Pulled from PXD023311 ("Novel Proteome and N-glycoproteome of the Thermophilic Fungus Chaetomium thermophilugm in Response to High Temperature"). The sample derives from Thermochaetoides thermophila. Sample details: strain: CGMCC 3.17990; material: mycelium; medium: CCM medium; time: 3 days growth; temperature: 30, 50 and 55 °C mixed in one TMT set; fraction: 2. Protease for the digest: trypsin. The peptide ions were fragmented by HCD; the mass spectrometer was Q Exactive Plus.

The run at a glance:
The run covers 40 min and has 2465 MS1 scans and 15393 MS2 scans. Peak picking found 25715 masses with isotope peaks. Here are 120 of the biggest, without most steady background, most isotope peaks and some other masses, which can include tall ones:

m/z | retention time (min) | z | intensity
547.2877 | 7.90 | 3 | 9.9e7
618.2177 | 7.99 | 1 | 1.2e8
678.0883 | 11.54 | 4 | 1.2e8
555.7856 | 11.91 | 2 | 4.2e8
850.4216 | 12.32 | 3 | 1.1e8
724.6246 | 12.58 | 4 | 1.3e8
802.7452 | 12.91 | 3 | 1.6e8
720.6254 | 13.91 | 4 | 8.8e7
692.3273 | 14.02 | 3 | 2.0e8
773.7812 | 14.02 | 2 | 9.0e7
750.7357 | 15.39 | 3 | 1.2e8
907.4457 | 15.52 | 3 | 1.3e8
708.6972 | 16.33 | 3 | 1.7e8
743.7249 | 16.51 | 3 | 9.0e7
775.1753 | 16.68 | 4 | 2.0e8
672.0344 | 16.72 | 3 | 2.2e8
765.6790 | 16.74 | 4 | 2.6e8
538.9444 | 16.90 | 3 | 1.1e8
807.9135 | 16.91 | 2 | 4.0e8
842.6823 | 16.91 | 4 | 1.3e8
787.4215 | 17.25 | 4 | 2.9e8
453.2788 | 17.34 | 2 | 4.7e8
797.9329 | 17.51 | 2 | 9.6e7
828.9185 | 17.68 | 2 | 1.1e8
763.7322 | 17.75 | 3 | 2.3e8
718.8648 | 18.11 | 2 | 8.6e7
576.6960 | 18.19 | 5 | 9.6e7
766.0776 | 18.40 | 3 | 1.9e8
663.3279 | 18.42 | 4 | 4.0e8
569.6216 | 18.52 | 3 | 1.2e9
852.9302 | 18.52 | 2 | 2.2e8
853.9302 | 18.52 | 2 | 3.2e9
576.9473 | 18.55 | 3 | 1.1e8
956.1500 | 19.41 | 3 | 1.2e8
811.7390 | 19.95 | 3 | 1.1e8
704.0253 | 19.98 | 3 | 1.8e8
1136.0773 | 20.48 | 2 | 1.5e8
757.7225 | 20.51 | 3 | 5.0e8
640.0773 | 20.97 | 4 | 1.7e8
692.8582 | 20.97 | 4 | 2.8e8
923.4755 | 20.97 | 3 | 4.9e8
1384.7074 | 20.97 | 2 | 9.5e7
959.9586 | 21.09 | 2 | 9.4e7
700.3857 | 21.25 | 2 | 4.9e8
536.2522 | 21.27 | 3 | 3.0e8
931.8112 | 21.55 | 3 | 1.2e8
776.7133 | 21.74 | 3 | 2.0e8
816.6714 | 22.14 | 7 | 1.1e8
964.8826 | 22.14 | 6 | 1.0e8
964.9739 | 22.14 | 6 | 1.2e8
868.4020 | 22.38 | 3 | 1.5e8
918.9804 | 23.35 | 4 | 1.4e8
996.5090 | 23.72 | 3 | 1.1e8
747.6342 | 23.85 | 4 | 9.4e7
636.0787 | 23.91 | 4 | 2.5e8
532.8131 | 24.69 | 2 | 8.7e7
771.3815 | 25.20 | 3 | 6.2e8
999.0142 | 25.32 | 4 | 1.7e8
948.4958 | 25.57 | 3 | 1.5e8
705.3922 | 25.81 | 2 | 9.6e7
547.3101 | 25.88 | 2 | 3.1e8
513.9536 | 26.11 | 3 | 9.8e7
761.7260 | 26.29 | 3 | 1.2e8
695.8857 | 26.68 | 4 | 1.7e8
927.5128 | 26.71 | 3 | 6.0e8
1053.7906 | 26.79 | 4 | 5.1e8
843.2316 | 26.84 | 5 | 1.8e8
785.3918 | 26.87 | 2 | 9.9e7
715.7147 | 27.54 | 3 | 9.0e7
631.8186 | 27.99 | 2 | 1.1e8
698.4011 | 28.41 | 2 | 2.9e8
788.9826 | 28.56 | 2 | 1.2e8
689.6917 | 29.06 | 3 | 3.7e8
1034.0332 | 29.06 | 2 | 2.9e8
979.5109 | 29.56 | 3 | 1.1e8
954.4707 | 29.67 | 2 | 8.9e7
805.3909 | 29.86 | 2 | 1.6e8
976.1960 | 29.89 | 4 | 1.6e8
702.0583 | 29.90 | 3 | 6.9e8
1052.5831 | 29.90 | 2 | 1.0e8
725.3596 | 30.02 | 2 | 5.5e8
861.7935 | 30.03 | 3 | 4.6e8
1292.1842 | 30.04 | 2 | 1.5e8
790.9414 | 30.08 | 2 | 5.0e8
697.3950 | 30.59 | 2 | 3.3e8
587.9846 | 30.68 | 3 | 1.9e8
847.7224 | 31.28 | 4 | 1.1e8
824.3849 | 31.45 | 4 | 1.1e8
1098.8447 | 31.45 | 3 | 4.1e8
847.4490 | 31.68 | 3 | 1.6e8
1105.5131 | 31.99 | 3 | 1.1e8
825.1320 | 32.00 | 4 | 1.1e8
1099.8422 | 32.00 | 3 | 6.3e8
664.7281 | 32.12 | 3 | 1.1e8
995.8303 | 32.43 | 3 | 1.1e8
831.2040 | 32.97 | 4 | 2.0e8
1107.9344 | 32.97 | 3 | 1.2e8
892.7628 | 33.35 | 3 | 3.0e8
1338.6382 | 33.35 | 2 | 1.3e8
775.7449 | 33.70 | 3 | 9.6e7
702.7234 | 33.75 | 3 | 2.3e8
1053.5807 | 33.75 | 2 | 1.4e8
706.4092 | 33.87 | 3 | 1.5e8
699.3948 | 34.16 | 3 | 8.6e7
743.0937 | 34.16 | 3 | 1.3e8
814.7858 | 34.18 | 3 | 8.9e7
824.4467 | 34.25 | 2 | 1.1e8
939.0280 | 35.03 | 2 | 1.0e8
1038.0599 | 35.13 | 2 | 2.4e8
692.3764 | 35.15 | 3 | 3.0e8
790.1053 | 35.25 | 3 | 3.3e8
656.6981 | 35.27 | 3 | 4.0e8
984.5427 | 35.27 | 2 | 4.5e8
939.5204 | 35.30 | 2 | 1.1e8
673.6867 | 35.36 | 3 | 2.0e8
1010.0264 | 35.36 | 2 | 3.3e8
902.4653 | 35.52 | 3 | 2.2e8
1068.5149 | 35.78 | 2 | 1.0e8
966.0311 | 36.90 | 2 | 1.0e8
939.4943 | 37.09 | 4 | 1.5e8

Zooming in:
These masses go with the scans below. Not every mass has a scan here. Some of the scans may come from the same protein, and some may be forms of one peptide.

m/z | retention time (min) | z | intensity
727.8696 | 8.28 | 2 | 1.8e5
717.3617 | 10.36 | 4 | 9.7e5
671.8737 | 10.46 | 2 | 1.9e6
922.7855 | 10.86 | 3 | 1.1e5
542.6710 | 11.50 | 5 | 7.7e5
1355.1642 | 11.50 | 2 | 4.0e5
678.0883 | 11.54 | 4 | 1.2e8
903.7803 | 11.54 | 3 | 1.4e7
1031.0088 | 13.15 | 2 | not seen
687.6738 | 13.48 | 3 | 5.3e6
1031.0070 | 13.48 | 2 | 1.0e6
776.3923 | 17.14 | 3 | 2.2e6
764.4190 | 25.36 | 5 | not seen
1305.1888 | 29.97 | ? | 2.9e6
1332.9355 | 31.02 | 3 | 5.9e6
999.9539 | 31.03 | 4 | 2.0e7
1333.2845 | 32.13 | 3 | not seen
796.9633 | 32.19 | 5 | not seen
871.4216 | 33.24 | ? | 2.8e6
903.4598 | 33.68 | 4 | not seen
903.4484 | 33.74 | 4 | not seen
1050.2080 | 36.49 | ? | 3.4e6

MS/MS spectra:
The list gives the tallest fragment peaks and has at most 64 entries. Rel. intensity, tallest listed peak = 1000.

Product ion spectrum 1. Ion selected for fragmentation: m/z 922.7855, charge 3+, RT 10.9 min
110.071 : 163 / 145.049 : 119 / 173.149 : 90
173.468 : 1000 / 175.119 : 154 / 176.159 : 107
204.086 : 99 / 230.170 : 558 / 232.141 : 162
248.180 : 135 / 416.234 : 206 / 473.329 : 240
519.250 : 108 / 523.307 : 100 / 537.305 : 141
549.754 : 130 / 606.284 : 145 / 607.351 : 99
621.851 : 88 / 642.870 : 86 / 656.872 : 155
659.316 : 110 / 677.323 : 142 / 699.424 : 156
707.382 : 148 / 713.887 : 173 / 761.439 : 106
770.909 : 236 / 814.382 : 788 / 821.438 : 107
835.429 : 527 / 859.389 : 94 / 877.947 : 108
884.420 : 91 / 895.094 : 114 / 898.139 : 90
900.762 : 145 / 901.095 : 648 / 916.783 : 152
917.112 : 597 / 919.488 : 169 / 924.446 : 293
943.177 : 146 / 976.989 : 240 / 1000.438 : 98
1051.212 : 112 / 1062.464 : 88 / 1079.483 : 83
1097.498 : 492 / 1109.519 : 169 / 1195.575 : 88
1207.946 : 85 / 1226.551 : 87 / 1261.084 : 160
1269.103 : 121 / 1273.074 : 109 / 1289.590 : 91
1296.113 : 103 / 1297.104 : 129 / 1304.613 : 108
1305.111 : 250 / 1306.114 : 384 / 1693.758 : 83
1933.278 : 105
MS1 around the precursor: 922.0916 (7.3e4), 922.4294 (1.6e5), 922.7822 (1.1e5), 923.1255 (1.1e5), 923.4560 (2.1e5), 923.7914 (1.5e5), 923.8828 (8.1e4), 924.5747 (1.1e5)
Annotation:
- 175.119: y1 +R
- 232.141: y2 +G
- 519.250: y5 +ASE
- 606.284: y6 +S
- 677.323: y7 +A
- 814.382: y8 +H
- 1000.438: y10 +AD
- 1097.498: y11 +P
- 1226.551: y12 +E
- 1693.758: y17
- 416.234: b2 +[+229.1629]-AD
- 537.305: b5++ +E[+57.0215]NK[+229.1629]
- 656.872: b8++ +PAA
- 713.887: b9++ +N
- 770.909: b10++ +N
- 835.429: b11++ +E
- 919.488: b13++ +PA
- 976.989: b14++ +D
- 659.316: y7-H2O
- 1079.483: y11-H2O
- 916.783: p-H2O+++
- 917.112: p-NH3+++
- 110.071: H immonium
- 230.170: tag ion
Sequences that fit:
#1 [+229.1629]-ADE[+57.0215]NK[+229.1629]PAANNEPADHASASEGR (fair)
From: RRM domain-containing protein (CTHT_0034440, G0S6C7, Chaetomium thermophilum), if the peptide is right

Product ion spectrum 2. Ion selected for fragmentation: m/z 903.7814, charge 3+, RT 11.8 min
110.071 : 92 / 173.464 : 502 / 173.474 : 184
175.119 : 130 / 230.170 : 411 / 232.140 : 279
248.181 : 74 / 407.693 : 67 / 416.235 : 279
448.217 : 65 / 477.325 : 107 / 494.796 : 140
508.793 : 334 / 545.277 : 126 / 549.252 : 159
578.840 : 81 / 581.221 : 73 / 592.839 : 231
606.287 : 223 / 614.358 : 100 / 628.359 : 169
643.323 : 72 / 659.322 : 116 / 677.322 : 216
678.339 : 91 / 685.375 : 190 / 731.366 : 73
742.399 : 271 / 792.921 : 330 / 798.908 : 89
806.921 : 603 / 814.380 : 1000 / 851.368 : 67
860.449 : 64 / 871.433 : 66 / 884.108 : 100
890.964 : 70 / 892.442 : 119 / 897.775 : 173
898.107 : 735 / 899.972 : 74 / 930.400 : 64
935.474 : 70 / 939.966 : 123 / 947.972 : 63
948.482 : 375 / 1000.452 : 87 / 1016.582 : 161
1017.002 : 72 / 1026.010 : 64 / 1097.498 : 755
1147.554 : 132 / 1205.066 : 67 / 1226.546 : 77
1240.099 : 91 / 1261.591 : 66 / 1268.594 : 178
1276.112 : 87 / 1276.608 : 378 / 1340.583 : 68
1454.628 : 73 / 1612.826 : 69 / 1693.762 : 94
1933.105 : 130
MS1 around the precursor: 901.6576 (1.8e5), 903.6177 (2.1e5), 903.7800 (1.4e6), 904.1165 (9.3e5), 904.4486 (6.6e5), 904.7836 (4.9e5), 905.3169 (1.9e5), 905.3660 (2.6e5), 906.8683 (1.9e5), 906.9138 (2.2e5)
Annotation:
- 175.119: y1 +R
- 232.140: y2 +G
- 448.217: y4 +SE
- 606.287: y6 +SA
- 677.322: y7 +A
- 814.380: y8 +H
- 407.693: y8++
- 1000.452: y10 +AD
- 1097.498: y11 +P
- 549.252: y11++
- 1226.546: y12 +E
- 1340.583: y13 +N
- 1454.628: y14 +N
- 1693.762: y17 +PAA
- 1026.010: y18++ +K[+229.1629]
- 1147.554: y20++ +EN
- 1205.066: y21++ +D
- 416.235: b2 +[+229.1629]-AD
- 545.277: b3 +E
- 659.322: b4 +N
- 1016.582: b5 +K[+229.1629]
- 508.793: b5++
- 592.839: b7++ +PA
- 628.359: b8++ +A
- 685.375: b9++ +N
- 742.399: b10++ +N
- 1612.826: b11 +E
- 806.921: b11++
- 890.964: b13++ +PA
- 948.482: b14++ +D
- 1017.002: b15++ +H
- 939.966: b14-NH3++
- 897.775: p-H2O+++
- 898.107: p-NH3+++
- 110.071: H immonium
- 230.170: tag ion
Sequences that fit:
#1 [+229.1629]-ADENK[+229.1629]PAANNEPADHASASEGR (firm)
From: RRM domain-containing protein (CTHT_0034440, G0S6C7, Chaetomium thermophilum)

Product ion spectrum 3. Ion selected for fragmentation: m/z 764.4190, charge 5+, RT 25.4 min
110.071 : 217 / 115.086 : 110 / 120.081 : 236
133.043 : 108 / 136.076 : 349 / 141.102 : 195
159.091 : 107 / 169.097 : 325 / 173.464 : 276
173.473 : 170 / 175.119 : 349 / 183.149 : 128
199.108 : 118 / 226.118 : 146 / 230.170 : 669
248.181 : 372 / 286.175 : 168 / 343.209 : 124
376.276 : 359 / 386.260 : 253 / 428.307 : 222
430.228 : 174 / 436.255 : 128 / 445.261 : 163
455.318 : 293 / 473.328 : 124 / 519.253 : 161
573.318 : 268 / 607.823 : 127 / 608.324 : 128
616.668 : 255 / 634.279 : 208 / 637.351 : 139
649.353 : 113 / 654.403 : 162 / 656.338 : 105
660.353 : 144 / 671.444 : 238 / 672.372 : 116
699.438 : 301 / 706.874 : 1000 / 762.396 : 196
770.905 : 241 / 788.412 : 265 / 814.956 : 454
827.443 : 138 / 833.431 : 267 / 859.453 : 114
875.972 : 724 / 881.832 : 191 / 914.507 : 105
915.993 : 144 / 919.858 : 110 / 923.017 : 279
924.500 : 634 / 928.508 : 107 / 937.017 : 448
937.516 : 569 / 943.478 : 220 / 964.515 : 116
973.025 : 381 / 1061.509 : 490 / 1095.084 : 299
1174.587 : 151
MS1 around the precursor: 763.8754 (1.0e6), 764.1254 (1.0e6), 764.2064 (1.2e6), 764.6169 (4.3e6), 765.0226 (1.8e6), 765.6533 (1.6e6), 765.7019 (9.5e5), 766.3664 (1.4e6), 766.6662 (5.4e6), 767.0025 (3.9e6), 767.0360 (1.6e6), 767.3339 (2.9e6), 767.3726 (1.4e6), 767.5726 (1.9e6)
Annotation:
- 175.119: y1 +R
- 833.431: y8
- 607.823: y11++ +PQR
- 706.874: y13++ +PT
- 770.905: y14++ +Q
- 827.443: y15++ +I
- 875.972: y16++ +P
- 924.500: y17++ +P
- 616.668: y17+++
- 973.025: y18++ +P
- 1095.084: y20++ +PF
- 881.832: y22+++ +PK[+229.1629]
- 445.261: b2 +[+229.1629]-SQ
- 573.318: b3 +Q
- 660.353: b4 +S
- 788.412: b5 +Q
- 859.453: b6 +A
- 1061.509: b8 +SD
- 1174.587: b9 +L
- 814.956: b11++ +PK[+229.1629]
- 937.017: b13++ +PF
- 762.396: y14-NH3++
- 915.993: y17-NH3++
- 964.515: y18-NH3++
- 928.508: b13-NH3++
- 141.102: internal-PA-CO
- 169.097: internal-PA
- 199.108: internal-PT
- 226.118: internal-QP
- 436.255: internal-PPIQ
- 455.318: internal-PK[+229.1629]
- 699.438: internal-PK[+229.1629]PF
- 120.081: F immonium
- 230.170: tag ion
- 608.324: y11++ isotope
- 937.516: b13++ isotope
Sequences that fit:
#1 [+229.1629]-SQQSQASDLPK[+229.1629]PFPPPIQPTPQRPASNFAAR via the M+1 peak (firm)
From: GYF domain-containing protein (CTHT_0064880, G0SG34, Chaetomium thermophilum)

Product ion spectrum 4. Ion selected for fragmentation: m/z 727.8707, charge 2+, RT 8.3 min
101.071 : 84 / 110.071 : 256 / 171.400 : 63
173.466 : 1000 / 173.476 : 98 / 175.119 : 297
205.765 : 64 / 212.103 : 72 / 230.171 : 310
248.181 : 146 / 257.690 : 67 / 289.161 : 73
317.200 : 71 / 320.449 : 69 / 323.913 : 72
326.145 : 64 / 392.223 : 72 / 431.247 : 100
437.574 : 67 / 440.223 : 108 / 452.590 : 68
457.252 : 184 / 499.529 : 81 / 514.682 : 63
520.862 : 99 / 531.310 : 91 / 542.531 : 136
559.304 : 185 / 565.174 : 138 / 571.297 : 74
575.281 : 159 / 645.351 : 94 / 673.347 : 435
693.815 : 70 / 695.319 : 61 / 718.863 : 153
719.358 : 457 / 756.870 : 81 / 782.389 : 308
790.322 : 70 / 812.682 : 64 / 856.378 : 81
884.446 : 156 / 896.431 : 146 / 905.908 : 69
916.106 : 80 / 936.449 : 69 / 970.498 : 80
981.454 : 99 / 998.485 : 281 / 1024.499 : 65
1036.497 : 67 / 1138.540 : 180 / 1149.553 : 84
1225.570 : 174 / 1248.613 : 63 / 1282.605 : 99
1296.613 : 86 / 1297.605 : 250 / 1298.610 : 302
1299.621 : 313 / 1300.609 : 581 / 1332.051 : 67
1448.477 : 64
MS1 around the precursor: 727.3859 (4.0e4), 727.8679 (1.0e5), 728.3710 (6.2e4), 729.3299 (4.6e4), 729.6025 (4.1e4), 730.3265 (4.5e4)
Annotation:
- 175.119: y1 +R
- 289.161: y2 +N
- 457.252: y4 +PA
- 571.297: y5 +N
- 782.389: y7 +PN
- 896.431: y8 +N
- 1024.499: y9 +Q
- 1138.540: y10 +N
- 317.200: b1 +[+229.1629]-S
- 431.247: b2 +N
- 559.304: b3 +Q
- 673.347: b4 +N
- 884.446: b6 +PN
- 998.485: b7 +N
- 440.223: y4-NH3
- 981.454: b7-NH3
- 1149.553: b9-NH3
- 531.310: a3
- 645.351: a4
- 718.863: p-H2O++
- 719.358: p-NH3++
- 326.145: internal-NPN
- 101.071: Q immonium
- 230.171: tag ion
Sequences that fit:
#1 [+229.1629]-SNQNPNNPANR (firm)
From: Putative RNA binding protein (CTHT_0014730, G0S1T3, Chaetomium thermophilum)

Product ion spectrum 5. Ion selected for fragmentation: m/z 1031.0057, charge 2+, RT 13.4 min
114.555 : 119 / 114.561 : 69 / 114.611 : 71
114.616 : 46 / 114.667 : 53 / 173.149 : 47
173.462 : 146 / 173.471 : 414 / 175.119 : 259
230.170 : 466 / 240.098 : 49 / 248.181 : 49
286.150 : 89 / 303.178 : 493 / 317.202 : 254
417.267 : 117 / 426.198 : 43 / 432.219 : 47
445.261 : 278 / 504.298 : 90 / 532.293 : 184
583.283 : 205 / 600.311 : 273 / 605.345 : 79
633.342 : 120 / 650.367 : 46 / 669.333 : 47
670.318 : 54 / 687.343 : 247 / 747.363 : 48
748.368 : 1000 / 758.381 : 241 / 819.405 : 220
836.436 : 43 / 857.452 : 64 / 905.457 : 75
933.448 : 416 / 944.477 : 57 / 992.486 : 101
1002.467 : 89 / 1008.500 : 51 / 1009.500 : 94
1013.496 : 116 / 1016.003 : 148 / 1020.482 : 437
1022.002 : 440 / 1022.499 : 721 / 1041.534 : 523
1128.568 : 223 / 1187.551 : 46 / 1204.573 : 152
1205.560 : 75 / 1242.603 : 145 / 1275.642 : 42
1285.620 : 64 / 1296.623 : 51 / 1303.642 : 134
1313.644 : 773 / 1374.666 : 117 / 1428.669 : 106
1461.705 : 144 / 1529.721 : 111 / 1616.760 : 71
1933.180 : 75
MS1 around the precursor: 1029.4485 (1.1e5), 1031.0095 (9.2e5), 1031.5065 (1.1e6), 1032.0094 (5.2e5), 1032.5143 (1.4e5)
Annotation:
- 175.119: y1 +R
- 303.178: y2 +Q
- 432.219: y3 +E
- 600.311: y5 +PA
- 687.343: y6 +S
- 758.381: y7 +A
- 857.452: y8 +V
- 944.477: y9 +S
- 1041.534: y10 +P
- 1128.568: y11 +S
- 1242.603: y12 +N
- 1313.644: y13 +A
- 1428.669: y14 +D
- 1529.721: y15 +T
- 1616.760: y16 +S
- 317.202: b1 +[+229.1629]-S
- 445.261: b2 +Q
- 532.293: b3 +S
- 633.342: b4 +T
- 748.368: b5 +D
- 819.405: b6 +A
- 933.448: b7 +N
- 1020.482: b8 +S
- 1204.573: b10 +PS
- 1303.642: b11 +V
- 1374.666: b12 +A
- 1461.705: b13 +S
- 286.150: y2-NH3
- 583.283: y5-NH3
- 669.333: y6-H2O
- 670.318: y6-NH3
- 1296.623: y13-NH3
- 1002.467: b8-H2O
- 1187.551: b10-NH3
- 1285.620: b11-H2O
- 417.267: a2
- 504.298: a3
- 605.345: a4
- 905.457: a7
- 992.486: a8
- 1275.642: a11
- 1022.002: p-H2O++
- 1022.499: p-NH3++
- 426.198: internal-PAEQ
- 230.170: tag ion
Sequences that fit:
#1 [+229.1629]-SQSTDANSPSVASPAEQR (firm)
From: Putative translation initiation factor (CTHT_0066060, G0SGE7, Chaetomium thermophilum)

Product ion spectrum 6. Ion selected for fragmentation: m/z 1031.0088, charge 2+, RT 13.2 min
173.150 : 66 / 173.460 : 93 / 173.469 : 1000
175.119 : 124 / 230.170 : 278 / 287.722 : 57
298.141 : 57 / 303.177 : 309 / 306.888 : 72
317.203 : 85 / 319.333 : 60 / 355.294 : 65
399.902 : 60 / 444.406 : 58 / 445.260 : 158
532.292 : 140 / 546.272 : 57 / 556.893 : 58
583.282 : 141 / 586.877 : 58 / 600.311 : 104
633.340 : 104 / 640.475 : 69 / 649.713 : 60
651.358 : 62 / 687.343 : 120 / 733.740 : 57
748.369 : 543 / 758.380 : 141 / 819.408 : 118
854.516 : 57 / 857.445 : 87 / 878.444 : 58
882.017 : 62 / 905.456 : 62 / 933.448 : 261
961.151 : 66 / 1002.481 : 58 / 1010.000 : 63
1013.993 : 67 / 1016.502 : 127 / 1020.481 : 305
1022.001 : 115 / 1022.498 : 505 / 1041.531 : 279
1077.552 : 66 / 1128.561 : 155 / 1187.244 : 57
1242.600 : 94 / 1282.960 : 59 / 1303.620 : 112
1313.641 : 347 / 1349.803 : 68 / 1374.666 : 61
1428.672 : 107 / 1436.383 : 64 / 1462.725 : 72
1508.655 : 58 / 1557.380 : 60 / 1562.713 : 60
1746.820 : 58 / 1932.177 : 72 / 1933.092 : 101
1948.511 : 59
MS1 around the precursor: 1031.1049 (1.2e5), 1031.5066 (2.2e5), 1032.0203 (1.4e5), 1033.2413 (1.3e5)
Same precursor as scan 5 and at about the same time. Shared peaks include scan 5's y6, y7, y8, y10, y11, y12, y13 and y14.
Annotation:
- 175.119: y1 +R
- 303.177: y2 +Q
- 600.311: y5 +PAE
- 687.343: y6 +S
- 758.380: y7 +A
- 857.445: y8 +V
- 1041.531: y10 +PS
- 1128.561: y11 +S
- 1242.600: y12 +N
- 1313.641: y13 +A
- 1428.672: y14 +D
- 317.203: b1 +[+229.1629]-S
- 445.260: b2 +Q
- 532.292: b3 +S
- 633.340: b4 +T
- 748.369: b5 +D
- 819.408: b6 +A
- 933.448: b7 +N
- 1020.481: b8 +S
- 1303.620: b11 +PSV
- 1374.666: b12 +A
- 583.282: y5-NH3
- 905.456: a7
- 1022.001: p-H2O++
- 1022.498: p-NH3++
- 298.141: internal-PAE
- 230.170: tag ion
Sequences that fit:
#1 [+229.1629]-SQSTDANSPSVASPAEQR (firm)
From: Putative translation initiation factor (CTHT_0066060, G0SGE7, Chaetomium thermophilum)

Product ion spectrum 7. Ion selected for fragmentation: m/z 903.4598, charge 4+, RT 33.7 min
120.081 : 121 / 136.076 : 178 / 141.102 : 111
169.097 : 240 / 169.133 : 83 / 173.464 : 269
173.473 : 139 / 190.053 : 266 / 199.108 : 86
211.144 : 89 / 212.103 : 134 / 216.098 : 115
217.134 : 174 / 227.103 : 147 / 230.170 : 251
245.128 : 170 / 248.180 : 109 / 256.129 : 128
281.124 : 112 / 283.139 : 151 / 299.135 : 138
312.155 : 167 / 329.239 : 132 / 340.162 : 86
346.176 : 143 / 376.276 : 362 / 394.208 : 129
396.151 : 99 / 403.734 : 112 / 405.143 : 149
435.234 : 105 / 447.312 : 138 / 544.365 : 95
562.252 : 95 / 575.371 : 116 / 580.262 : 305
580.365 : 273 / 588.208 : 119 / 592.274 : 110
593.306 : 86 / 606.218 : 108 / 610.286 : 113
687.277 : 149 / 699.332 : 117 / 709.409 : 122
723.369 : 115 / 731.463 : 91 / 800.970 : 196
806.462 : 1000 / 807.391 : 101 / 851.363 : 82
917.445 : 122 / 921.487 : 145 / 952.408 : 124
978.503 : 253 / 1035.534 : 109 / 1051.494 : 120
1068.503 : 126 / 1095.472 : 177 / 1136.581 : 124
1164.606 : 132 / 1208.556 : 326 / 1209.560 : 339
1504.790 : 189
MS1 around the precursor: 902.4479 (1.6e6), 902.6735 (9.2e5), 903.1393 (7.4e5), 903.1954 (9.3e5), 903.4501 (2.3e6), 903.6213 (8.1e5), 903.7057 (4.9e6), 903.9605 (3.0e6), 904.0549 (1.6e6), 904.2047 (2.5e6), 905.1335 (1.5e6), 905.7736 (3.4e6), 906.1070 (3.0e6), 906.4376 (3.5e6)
Annotation:
- 376.276: y1 +K[+229.1629]
- 580.365: y3 +GF
- 709.409: y4 +E
- 806.462: y5 +P
- 403.734: y5++
- 921.487: y6 +D
- 1035.534: y7 +N
- 1136.581: y8 +T
- 1504.790: y12
- 190.053: b1 +[+42.0106]-M[+15.9949]
- 405.143: b3 +NT
- 606.218: b5 +NS
- 588.208: b5-H2O
- 687.277: b6-H2O
- 256.129: internal-PAS
- 281.124: internal-PNS-H2O
- 283.139: internal-PGQ
- 299.135: internal-PNS
- 312.155: internal-PVD
- 340.162: internal-PGQG
- 610.286: internal-PVDPNS
- 120.081: F immonium
- 230.170: tag ion
Sequences that fit:
#1 [+42.0106]-M[+15.9949]NTNSVINPGQGLPVDPNSIPASLTNDPEGFK[+229.1629] (good)
From: Uncharacterized protein (CTHT_0005950, G0RYA0, Chaetomium thermophilum)

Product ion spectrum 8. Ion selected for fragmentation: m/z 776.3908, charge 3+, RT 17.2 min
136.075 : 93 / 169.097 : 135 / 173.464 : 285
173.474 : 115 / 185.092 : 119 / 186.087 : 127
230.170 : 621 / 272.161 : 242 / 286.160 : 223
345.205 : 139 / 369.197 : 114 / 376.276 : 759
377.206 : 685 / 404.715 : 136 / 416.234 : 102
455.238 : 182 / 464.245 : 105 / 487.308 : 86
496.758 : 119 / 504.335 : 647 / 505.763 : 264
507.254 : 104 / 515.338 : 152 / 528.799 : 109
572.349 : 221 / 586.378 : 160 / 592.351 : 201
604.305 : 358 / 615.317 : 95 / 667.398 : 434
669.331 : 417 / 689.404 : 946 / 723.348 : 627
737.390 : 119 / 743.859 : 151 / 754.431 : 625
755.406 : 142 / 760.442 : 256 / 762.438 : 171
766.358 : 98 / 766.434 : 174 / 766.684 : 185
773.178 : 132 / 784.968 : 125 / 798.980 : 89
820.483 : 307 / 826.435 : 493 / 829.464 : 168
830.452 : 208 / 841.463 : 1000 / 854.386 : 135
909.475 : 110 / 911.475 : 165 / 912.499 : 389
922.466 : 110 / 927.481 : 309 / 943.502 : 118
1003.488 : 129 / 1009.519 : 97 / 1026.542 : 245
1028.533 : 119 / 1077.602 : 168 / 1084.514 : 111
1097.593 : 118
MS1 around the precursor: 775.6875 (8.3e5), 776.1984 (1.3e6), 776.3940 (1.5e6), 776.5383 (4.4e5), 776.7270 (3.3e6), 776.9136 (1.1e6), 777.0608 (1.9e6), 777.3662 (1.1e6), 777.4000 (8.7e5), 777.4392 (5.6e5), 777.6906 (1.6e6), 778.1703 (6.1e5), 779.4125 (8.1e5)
Annotation:
- 376.276: y1 +K[+229.1629]
- 504.335: y2 +Q
- 667.398: y3 +Y
- 754.431: y4 +S
- 841.463: y5 +S
- 912.499: y6 +A
- 1026.542: y7 +N
- 377.206: b1 +[+229.1629]-M[+15.9949]
- 826.435: b6
- 927.481: b7 +T
- 1028.533: b8 +T
- 487.308: y2-NH3
- 1009.519: y7-NH3
- 737.390: b5-H2O
- 762.438: b6-CH4SO
- 909.475: b7-H2O
- 185.092: internal-PS
- 186.087: internal-AN
- 136.075: Y immonium
- 230.170: tag ion
Sequences that fit:
#1 [+229.1629]-M[+15.9949]PPPSATTSDANASSYQK[+229.1629] (firm)
From: Putative RNA binding protein (CTHT_0014730, G0S1T3, Chaetomium thermophilum)

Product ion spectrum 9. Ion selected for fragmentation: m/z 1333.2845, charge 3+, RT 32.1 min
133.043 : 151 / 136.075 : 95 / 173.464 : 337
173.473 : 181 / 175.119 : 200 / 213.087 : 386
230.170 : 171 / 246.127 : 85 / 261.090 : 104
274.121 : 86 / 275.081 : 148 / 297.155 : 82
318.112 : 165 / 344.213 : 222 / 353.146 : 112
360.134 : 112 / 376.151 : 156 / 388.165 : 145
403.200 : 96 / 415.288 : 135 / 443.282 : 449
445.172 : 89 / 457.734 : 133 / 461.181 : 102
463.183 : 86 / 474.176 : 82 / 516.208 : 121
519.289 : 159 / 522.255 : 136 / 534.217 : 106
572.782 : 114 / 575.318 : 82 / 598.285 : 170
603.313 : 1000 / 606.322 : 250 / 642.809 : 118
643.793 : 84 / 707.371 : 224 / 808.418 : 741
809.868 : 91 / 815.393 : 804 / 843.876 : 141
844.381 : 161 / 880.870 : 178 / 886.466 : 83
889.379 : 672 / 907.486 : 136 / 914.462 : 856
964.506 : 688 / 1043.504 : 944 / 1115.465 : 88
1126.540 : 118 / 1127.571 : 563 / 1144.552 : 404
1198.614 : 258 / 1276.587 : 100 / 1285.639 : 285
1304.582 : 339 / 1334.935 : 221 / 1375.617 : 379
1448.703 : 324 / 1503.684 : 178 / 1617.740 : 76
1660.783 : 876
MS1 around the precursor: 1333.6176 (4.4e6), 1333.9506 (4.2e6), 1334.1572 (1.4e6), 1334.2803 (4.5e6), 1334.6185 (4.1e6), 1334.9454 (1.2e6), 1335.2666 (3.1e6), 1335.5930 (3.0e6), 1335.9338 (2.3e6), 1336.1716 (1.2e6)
Annotation:
- 175.119: y1 +R
- 519.289: y5
- 606.322: y6 +S
- 707.371: y7 +T
- 808.418: y8 +T
- 907.486: y9 +V
- 964.506: y10 +G
- 1127.571: y11 +Y
- 1198.614: y12 +A
- 1285.639: y13 +S
- 1448.703: y14 +Y
- 1660.783: y16 +PD
- 344.213: b1 +[+229.1629]-N
- 443.282: b2 +V
- 603.313: b3 +C[+57.0215]
- 815.393: b5 +PD
- 914.462: b6 +V
- 1043.504: b7 +E
- 1144.552: b8 +T
- 1304.582: b9 +C[+57.0215]
- 1375.617: b10 +A
- 1503.684: b11 +Q
- 1126.540: b8-H2O
- 415.288: a2
- 575.318: a3
- 886.466: a6
- 1276.587: a9
- 213.087: internal-PD
- 246.127: internal-C[+57.0215]I-CO
- 274.121: internal-C[+57.0215]I
- 275.081: internal-NC[+57.0215]
- 360.134: internal-C[+57.0215]AQ
- 376.151: internal-PDY
- 388.165: internal-NC[+57.0215]I
- 461.181: internal-TC[+57.0215]AQ
- 463.183: internal-PDYS
- 474.176: internal-C[+57.0215]AQN
- 534.217: internal-PDYSA
- 133.043: C(cam) immonium
- 136.075: Y immonium
- 230.170: tag ion
Sequences that fit:
#1 [+229.1629]-NVC[+57.0215]PDVETC[+57.0215]AQNC[+57.0215]IM[+15.9949]EGIPDYSAYGVTTSGSSLR via the M+1 peak (good)
From: Glucanase (CTHT_0045780, G0S9G3, Chaetomium thermophilum)

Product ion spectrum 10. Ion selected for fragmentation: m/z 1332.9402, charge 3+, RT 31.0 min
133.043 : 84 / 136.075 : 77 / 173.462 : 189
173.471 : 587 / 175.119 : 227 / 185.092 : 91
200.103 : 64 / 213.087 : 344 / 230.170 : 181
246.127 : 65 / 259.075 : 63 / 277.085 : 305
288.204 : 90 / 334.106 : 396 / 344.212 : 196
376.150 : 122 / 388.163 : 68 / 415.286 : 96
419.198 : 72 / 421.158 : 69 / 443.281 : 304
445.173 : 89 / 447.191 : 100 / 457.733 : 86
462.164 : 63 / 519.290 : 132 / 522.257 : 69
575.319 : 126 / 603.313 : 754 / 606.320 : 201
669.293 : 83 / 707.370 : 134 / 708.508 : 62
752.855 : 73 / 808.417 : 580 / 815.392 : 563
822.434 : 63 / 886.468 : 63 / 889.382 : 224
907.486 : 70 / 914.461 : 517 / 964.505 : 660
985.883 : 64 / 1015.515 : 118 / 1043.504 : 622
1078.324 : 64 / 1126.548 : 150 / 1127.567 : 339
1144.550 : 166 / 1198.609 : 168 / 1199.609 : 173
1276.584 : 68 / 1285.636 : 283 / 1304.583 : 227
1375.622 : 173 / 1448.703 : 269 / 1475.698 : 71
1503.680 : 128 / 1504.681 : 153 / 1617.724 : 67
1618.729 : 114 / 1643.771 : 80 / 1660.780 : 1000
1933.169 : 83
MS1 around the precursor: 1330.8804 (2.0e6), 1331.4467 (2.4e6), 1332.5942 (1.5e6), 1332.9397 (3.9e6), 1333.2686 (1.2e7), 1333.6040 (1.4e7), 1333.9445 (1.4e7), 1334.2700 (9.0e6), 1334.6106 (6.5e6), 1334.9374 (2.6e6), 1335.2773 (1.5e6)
Annotation:
- 175.119: y1 +R
- 288.204: y2 +L
- 519.290: y5 +GSS
- 606.320: y6 +S
- 707.370: y7 +T
- 808.417: y8 +T
- 907.486: y9 +V
- 964.505: y10 +G
- 1127.567: y11 +Y
- 1198.609: y12 +A
- 1285.636: y13 +S
- 1448.703: y14 +Y
- 1660.780: y16 +PD
- 344.212: b1 +[+229.1629]-N
- 443.281: b2 +V
- 603.313: b3 +C[+57.0215]
- 815.392: b5 +PD
- 914.461: b6 +V
- 1043.504: b7 +E
- 1144.550: b8 +T
- 1304.583: b9 +C[+57.0215]
- 1375.622: b10 +A
- 1503.680: b11 +Q
- 1617.724: b12 +N
- 1643.771: y16-NH3
- 1126.548: b8-H2O
- 415.286: a2
- 575.319: a3
- 886.468: a6
- 1015.515: a7
- 1276.584: a9
- 185.092: internal-PD-CO
- 200.103: internal-AQ
- 213.087: internal-PD
- 259.075: internal-M[+15.9949]E-H2O
- 277.085: internal-M[+15.9949]E
- 334.106: internal-M[+15.9949]EG
- 376.150: internal-PDY
- 388.163: internal-NC[+57.0215]I
- 421.158: internal-C[+57.0215]IM[+15.9949]
- 447.191: internal-IM[+15.9949]EG
- 462.164: internal-ETC[+57.0215]A
- 133.043: C(cam) immonium
- 136.075: Y immonium
- 230.170: tag ion
- 1199.609: y12 isotope
- 1504.681: b11 isotope
- 1618.729: b12 isotope
Sequences that fit:
#1 [+229.1629]-NVC[+57.0215]PDVETC[+57.0215]AQNC[+57.0215]IM[+15.9949]EGIPDYSAYGVTTSGSSLR (firm)
From: Glucanase (CTHT_0045780, G0S9G3, Chaetomium thermophilum)

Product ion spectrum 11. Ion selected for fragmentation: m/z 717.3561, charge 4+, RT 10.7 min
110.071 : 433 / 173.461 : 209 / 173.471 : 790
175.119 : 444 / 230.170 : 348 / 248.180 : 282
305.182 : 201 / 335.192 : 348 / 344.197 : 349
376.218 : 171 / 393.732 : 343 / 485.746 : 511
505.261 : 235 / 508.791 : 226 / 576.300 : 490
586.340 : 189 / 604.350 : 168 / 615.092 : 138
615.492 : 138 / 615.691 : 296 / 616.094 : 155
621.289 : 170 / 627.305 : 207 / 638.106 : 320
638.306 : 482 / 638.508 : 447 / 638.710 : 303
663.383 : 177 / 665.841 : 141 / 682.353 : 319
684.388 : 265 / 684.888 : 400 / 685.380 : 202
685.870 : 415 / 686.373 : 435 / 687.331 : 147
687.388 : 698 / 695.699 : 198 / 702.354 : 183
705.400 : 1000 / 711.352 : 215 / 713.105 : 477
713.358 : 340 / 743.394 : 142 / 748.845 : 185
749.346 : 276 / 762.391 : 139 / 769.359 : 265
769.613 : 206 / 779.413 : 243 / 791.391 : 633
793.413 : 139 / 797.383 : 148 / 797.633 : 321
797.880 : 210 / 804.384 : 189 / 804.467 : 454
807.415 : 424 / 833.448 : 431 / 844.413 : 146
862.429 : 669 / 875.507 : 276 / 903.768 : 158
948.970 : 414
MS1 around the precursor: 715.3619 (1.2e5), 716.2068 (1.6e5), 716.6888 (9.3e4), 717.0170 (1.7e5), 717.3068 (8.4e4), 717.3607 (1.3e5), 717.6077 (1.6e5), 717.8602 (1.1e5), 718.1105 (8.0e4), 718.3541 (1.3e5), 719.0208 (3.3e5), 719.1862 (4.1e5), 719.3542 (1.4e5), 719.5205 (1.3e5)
Annotation:
- 175.119: y1 +R
- 762.391: y7
- 485.746: y9++ +HA
- 627.305: y12++ +PAD
- 748.845: y14++ +NE
- 508.791: b5++
- 685.870: b9++
- 807.415: b11++ +NE
- 948.970: b14++ +PAD
- 702.354: b16+++ +HA
- 713.105: p-NH3++++
- 110.071: H immonium
- 230.170: tag ion
- 686.373: b9++ isotope
- 713.358: p-NH3++++ isotope
- 749.346: y14++ isotope
Sequences that fit:
#1 [+229.1629]-ADENK[+229.1629]PAAN[+0.9840]NEPADHASASEGRR (tentative)
#2 [+229.1629]-ADENK[+229.1629]PAANN[+0.9840]EPADHASASEGRR (speculative)
From: RRM domain-containing protein (CTHT_0034440, G0S6C7, Chaetomium thermophilum), if the peptide is right

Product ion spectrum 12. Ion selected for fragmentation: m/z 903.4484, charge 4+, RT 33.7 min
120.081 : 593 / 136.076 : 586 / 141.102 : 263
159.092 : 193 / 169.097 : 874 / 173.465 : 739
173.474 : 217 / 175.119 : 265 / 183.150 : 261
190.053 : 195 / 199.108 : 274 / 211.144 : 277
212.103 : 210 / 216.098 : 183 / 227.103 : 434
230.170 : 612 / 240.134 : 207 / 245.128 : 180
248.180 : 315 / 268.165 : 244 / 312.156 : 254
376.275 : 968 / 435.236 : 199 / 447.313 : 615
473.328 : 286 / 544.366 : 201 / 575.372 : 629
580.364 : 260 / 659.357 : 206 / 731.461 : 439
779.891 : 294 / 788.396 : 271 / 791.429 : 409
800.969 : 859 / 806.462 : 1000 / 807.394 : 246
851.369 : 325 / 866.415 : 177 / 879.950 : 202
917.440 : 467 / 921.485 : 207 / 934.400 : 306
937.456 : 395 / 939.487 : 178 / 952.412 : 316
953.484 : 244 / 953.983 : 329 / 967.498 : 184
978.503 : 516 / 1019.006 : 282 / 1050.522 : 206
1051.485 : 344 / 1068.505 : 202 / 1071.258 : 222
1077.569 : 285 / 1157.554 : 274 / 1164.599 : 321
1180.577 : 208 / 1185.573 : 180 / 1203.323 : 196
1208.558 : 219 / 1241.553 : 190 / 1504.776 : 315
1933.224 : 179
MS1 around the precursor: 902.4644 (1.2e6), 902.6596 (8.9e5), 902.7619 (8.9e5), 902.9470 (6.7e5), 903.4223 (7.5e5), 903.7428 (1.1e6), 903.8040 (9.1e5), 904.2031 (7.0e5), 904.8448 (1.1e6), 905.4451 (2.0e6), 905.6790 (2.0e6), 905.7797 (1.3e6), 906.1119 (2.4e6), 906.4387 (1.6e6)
Same precursor as scan 7 and at about the same time. The peaks in common include scan 7's b1, y1, y3, y5, y6 and y12.
Annotation:
- 376.275: y1 +K[+229.1629]
- 580.364: y3 +GF
- 806.462: y5 +PE
- 921.485: y6 +D
- 1504.776: y12
- 190.053: b1 +[+42.0106]-M[+15.9949]
- 120.081: F immonium
- 230.170: tag ion
Sequences that fit:
#1 [+42.0106]-M[+15.9949]NTNSVINPGQGLPVDPNSIPASLTNDPEGFK[+229.1629] (tentative)
From: Uncharacterized protein (CTHT_0005950, G0RYA0, Chaetomium thermophilum), if the peptide is right

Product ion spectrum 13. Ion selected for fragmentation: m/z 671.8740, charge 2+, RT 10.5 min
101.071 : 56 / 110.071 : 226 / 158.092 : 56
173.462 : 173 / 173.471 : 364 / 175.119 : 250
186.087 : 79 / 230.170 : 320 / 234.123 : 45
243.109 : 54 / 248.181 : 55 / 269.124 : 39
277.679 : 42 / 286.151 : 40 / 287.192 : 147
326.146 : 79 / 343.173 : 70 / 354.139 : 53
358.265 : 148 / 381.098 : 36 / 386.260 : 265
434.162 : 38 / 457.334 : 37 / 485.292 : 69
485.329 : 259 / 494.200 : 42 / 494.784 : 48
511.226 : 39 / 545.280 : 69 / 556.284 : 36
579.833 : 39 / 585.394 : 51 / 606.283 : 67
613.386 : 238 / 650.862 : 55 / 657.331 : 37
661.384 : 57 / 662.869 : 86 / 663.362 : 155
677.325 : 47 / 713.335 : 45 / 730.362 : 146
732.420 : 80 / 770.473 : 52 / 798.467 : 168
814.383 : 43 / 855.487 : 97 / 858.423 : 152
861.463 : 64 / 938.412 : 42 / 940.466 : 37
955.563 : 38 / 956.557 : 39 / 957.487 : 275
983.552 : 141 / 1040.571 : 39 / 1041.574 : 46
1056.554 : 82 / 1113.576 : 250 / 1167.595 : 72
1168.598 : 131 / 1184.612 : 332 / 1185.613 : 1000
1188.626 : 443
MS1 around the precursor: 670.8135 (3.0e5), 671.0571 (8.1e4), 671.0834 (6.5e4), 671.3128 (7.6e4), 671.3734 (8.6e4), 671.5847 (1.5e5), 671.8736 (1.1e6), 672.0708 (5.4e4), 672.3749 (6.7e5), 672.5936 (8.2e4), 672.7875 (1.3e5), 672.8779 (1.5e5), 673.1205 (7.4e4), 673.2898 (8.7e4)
Annotation:
- 175.119: y1 +R
- 545.280: y5
- 730.362: y7 +GQ
- 858.423: y8 +Q
- 957.487: y9 +V
- 1056.554: y10 +V
- 287.192: b1 +[+229.1629]-G
- 386.260: b2 +V
- 485.329: b3 +V
- 613.386: b4 +Q
- 798.467: b6 +GQ
- 855.487: b7 +G
- 983.552: b8 +Q
- 1040.571: b9 +G
- 158.092: y1-NH3
- 286.151: y2-NH3
- 343.173: y3-NH3
- 713.335: y7-NH3
- 940.466: y9-NH3
- 358.265: a2
- 457.334: a3
- 585.394: a4
- 770.473: a6
- 662.869: p-H2O++
- 663.362: p-NH3++
- 243.109: internal-GQG
- 101.071: Q immonium
- 230.170: tag ion
- 1041.574: b9 isotope
Sequences that fit:
#1 [+229.1629]-GVVQGQGQGQR (firm)
From: High-temperature-induced dauer-formation protein (CTHT_0028520, G0S7R2, Chaetomium thermophilum)

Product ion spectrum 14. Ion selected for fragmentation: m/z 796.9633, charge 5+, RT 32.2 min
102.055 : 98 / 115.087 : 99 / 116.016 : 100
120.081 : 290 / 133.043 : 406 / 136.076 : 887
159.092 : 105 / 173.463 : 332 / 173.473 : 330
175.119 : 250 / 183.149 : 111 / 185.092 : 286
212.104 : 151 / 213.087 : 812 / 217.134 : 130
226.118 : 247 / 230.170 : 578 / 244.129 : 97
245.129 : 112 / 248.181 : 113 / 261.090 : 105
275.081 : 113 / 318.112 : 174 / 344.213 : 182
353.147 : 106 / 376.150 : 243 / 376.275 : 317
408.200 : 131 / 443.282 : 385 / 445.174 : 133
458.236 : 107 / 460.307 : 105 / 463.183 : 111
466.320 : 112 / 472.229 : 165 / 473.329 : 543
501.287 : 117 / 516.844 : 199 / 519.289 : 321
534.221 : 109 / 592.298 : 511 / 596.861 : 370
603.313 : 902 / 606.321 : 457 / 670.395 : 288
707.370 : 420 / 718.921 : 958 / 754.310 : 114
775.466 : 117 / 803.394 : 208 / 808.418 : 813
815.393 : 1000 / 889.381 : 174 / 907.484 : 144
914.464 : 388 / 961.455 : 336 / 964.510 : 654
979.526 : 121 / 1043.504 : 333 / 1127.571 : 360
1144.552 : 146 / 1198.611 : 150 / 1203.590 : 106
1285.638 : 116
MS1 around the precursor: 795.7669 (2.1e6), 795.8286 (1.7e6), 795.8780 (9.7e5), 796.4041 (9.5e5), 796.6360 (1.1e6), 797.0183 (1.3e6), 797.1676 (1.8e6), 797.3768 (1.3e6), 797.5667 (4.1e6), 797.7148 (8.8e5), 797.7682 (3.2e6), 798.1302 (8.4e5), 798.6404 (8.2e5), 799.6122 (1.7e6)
Against scan 10, this peptide measures about 16.02 Da lighter. The peaks in common include scan 10's y6, y7, y8, y9, y10, y11, y12 and y13.
Annotation:
- 175.119: y1 +R
- 519.289: y5
- 606.321: y6 +S
- 707.370: y7 +T
- 808.418: y8 +T
- 907.484: y9 +V
- 964.510: y10 +G
- 1127.571: y11 +Y
- 1198.611: y12 +A
- 1285.638: y13 +S
- 344.213: b1 +[+229.1629]-N
- 443.282: b2 +V
- 603.313: b3 +C[+57.0215]
- 815.393: b5 +PD
- 914.464: b6 +V
- 1043.504: b7 +E
- 1144.552: b8 +T
- 185.092: internal-PD-CO
- 213.087: internal-PD
- 261.090: internal-ME
- 275.081: internal-NC[+57.0215]
- 318.112: internal-MEG
- 376.150: internal-PDY
- 463.183: internal-PDYS
- 534.221: internal-PDYSA
- 102.055: E immonium
- 133.043: C(cam) immonium
- 136.076: Y immonium
- 230.170: tag ion
Sequences that fit:
#1 [+229.1629]-NVC[+57.0215]PDVETC[+57.0215]AQNC[+57.0215]IMEGIPDYSAYGVTTSGSSLR (firm)
From: Glucanase (CTHT_0045780, G0S9G3, Chaetomium thermophilum)

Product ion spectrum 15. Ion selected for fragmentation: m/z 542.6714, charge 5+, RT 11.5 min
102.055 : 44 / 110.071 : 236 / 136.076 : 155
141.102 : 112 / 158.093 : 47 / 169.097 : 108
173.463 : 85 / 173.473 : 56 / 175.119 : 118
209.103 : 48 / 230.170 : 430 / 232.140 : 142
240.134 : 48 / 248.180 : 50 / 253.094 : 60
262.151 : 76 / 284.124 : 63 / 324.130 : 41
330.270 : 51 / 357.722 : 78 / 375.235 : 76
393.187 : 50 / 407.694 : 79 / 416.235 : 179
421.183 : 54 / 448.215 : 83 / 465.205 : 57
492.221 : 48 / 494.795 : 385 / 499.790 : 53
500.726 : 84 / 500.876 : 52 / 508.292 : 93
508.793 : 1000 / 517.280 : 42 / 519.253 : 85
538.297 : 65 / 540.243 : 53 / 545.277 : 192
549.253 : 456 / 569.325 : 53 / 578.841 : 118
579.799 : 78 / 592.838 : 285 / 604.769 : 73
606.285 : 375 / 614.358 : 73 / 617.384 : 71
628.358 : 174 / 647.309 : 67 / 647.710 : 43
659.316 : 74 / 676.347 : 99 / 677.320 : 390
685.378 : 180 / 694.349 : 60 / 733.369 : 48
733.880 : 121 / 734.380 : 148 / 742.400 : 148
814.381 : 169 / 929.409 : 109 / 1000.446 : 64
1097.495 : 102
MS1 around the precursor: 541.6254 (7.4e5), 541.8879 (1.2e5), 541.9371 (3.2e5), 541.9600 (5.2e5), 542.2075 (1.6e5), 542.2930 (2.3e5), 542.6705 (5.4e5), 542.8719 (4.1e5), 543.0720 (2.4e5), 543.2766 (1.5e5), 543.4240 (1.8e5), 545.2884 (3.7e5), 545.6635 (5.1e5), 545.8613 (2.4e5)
Same neutral mass as scan 2, in a different charge state and at about the same time. Shared peaks include that scan's y4, y6, y7, y8, y8++, y10, y11 and y11++.
Annotation:
- 175.119: y1 +R
- 232.140: y2 +G
- 448.215: y4 +SE
- 519.253: y5 +A
- 606.285: y6 +S
- 677.320: y7 +A
- 814.381: y8 +H
- 407.694: y8++
- 929.409: y9 +D
- 465.205: y9++
- 1000.446: y10 +A
- 500.726: y10++
- 1097.495: y11 +P
- 549.253: y11++
- 416.235: b2 +[+229.1629]-AD
- 545.277: b3 +E
- 659.316: b4 +N
- 508.793: b5++ +K[+229.1629]
- 592.838: b7++ +PA
- 628.358: b8++ +A
- 685.378: b9++ +N
- 742.400: b10++ +N
- 158.093: y1-NH3
- 540.243: y11-H2O++
- 604.769: y12-H2O++
- 499.790: b5-H2O++
- 733.880: b10-NH3++
- 517.280: a3
- 141.102: internal-PA-CO
- 169.097: internal-PA
- 209.103: internal-HA
- 240.134: internal-PAA
- 253.094: internal-DH
- 284.124: internal-PAD
- 324.130: internal-ADH
- 421.183: internal-PADH
- 492.221: internal-PADHA
- 102.055: E immonium
- 110.071: H immonium
- 230.170: tag ion
- 734.380: b10-NH3++ isotope
Sequences that fit:
#1 [+229.1629]-ADENK[+229.1629]PAANNEPADHASASEGR (firm)
From: RRM domain-containing protein (CTHT_0034440, G0S6C7, Chaetomium thermophilum)

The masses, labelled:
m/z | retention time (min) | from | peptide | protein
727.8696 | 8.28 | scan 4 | [+229.1629]-SNQNPNNPANR | Putative RNA binding protein (G0S1T3)
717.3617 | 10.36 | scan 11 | [+229.1629]-ADENK[+229.1629]PAAN[+0.9840]NEPADHASASEGRR (uncertain) | RRM domain-containing protein (G0S6C7), if the peptide is right
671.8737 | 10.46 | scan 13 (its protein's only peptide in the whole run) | [+229.1629]-GVVQGQGQGQR | High-temperature-induced dauer-formation protein (G0S7R2) (rests on one peptide)
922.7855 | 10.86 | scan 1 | [+229.1629]-ADE[+57.0215]NK[+229.1629]PAANNEPADHASASEGR (uncertain) | RRM domain-containing protein (G0S6C7), if the peptide is right
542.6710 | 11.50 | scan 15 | [+229.1629]-ADENK[+229.1629]PAANNEPADHASASEGR | RRM domain-containing protein (G0S6C7)
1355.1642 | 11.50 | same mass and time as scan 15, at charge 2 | [+229.1629]-ADENK[+229.1629]PAANNEPADHASASEGR | RRM domain-containing protein (G0S6C7)
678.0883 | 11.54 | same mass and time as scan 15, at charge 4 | [+229.1629]-ADENK[+229.1629]PAANNEPADHASASEGR | RRM domain-containing protein (G0S6C7)
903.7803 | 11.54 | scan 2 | [+229.1629]-ADENK[+229.1629]PAANNEPADHASASEGR | RRM domain-containing protein (G0S6C7)
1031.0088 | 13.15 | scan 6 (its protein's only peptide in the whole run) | [+229.1629]-SQSTDANSPSVASPAEQR | Putative translation initiation factor (G0SGE7) (rests on one peptide)
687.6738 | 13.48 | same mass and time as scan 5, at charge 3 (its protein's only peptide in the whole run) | [+229.1629]-SQSTDANSPSVASPAEQR | Putative translation initiation factor (G0SGE7) (rests on one peptide)
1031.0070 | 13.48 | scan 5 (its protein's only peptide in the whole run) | [+229.1629]-SQSTDANSPSVASPAEQR | Putative translation initiation factor (G0SGE7) (rests on one peptide)
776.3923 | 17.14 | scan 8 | [+229.1629]-M[+15.9949]PPPSATTSDANASSYQK[+229.1629] | Putative RNA binding protein (G0S1T3)
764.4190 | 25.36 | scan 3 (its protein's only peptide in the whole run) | [+229.1629]-SQQSQASDLPK[+229.1629]PFPPPIQPTPQRPASNFAAR via the M+1 peak | GYF domain-containing protein (G0SG34) (rests on one peptide)
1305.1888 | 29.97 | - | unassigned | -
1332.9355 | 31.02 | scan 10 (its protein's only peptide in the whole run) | [+229.1629]-NVC[+57.0215]PDVETC[+57.0215]AQNC[+57.0215]IM[+15.9949]EGIPDYSAYGVTTSGSSLR | Glucanase (G0S9G3) (rests on one peptide)
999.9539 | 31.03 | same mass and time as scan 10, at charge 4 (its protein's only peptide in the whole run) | [+229.1629]-NVC[+57.0215]PDVETC[+57.0215]AQNC[+57.0215]IM[+15.9949]EGIPDYSAYGVTTSGSSLR | Glucanase (G0S9G3) (rests on one peptide)
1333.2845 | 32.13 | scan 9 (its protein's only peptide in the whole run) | [+229.1629]-NVC[+57.0215]PDVETC[+57.0215]AQNC[+57.0215]IM[+15.9949]EGIPDYSAYGVTTSGSSLR via the M+1 peak | Glucanase (G0S9G3) (rests on one peptide)
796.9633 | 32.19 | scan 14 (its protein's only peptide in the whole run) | [+229.1629]-NVC[+57.0215]PDVETC[+57.0215]AQNC[+57.0215]IMEGIPDYSAYGVTTSGSSLR | Glucanase (G0S9G3) (rests on one peptide)
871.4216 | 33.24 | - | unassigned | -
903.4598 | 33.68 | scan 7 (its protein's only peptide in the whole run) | [+42.0106]-M[+15.9949]NTNSVINPGQGLPVDPNSIPASLTNDPEGFK[+229.1629] | Uncharacterized protein (G0RYA0) (rests on one peptide)
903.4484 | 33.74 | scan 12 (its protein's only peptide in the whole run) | [+42.0106]-M[+15.9949]NTNSVINPGQGLPVDPNSIPASLTNDPEGFK[+229.1629] (uncertain) | Uncharacterized protein (G0RYA0), if the peptide is right (rests on one peptide)
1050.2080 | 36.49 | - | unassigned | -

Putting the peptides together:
- Scans 4 and 8: 2 peptides of Putative RNA binding protein (CTHT_0014730, G0S1T3, Chaetomium thermophilum). These scans cover residues 260-277 and 492-502 of its 586 residues.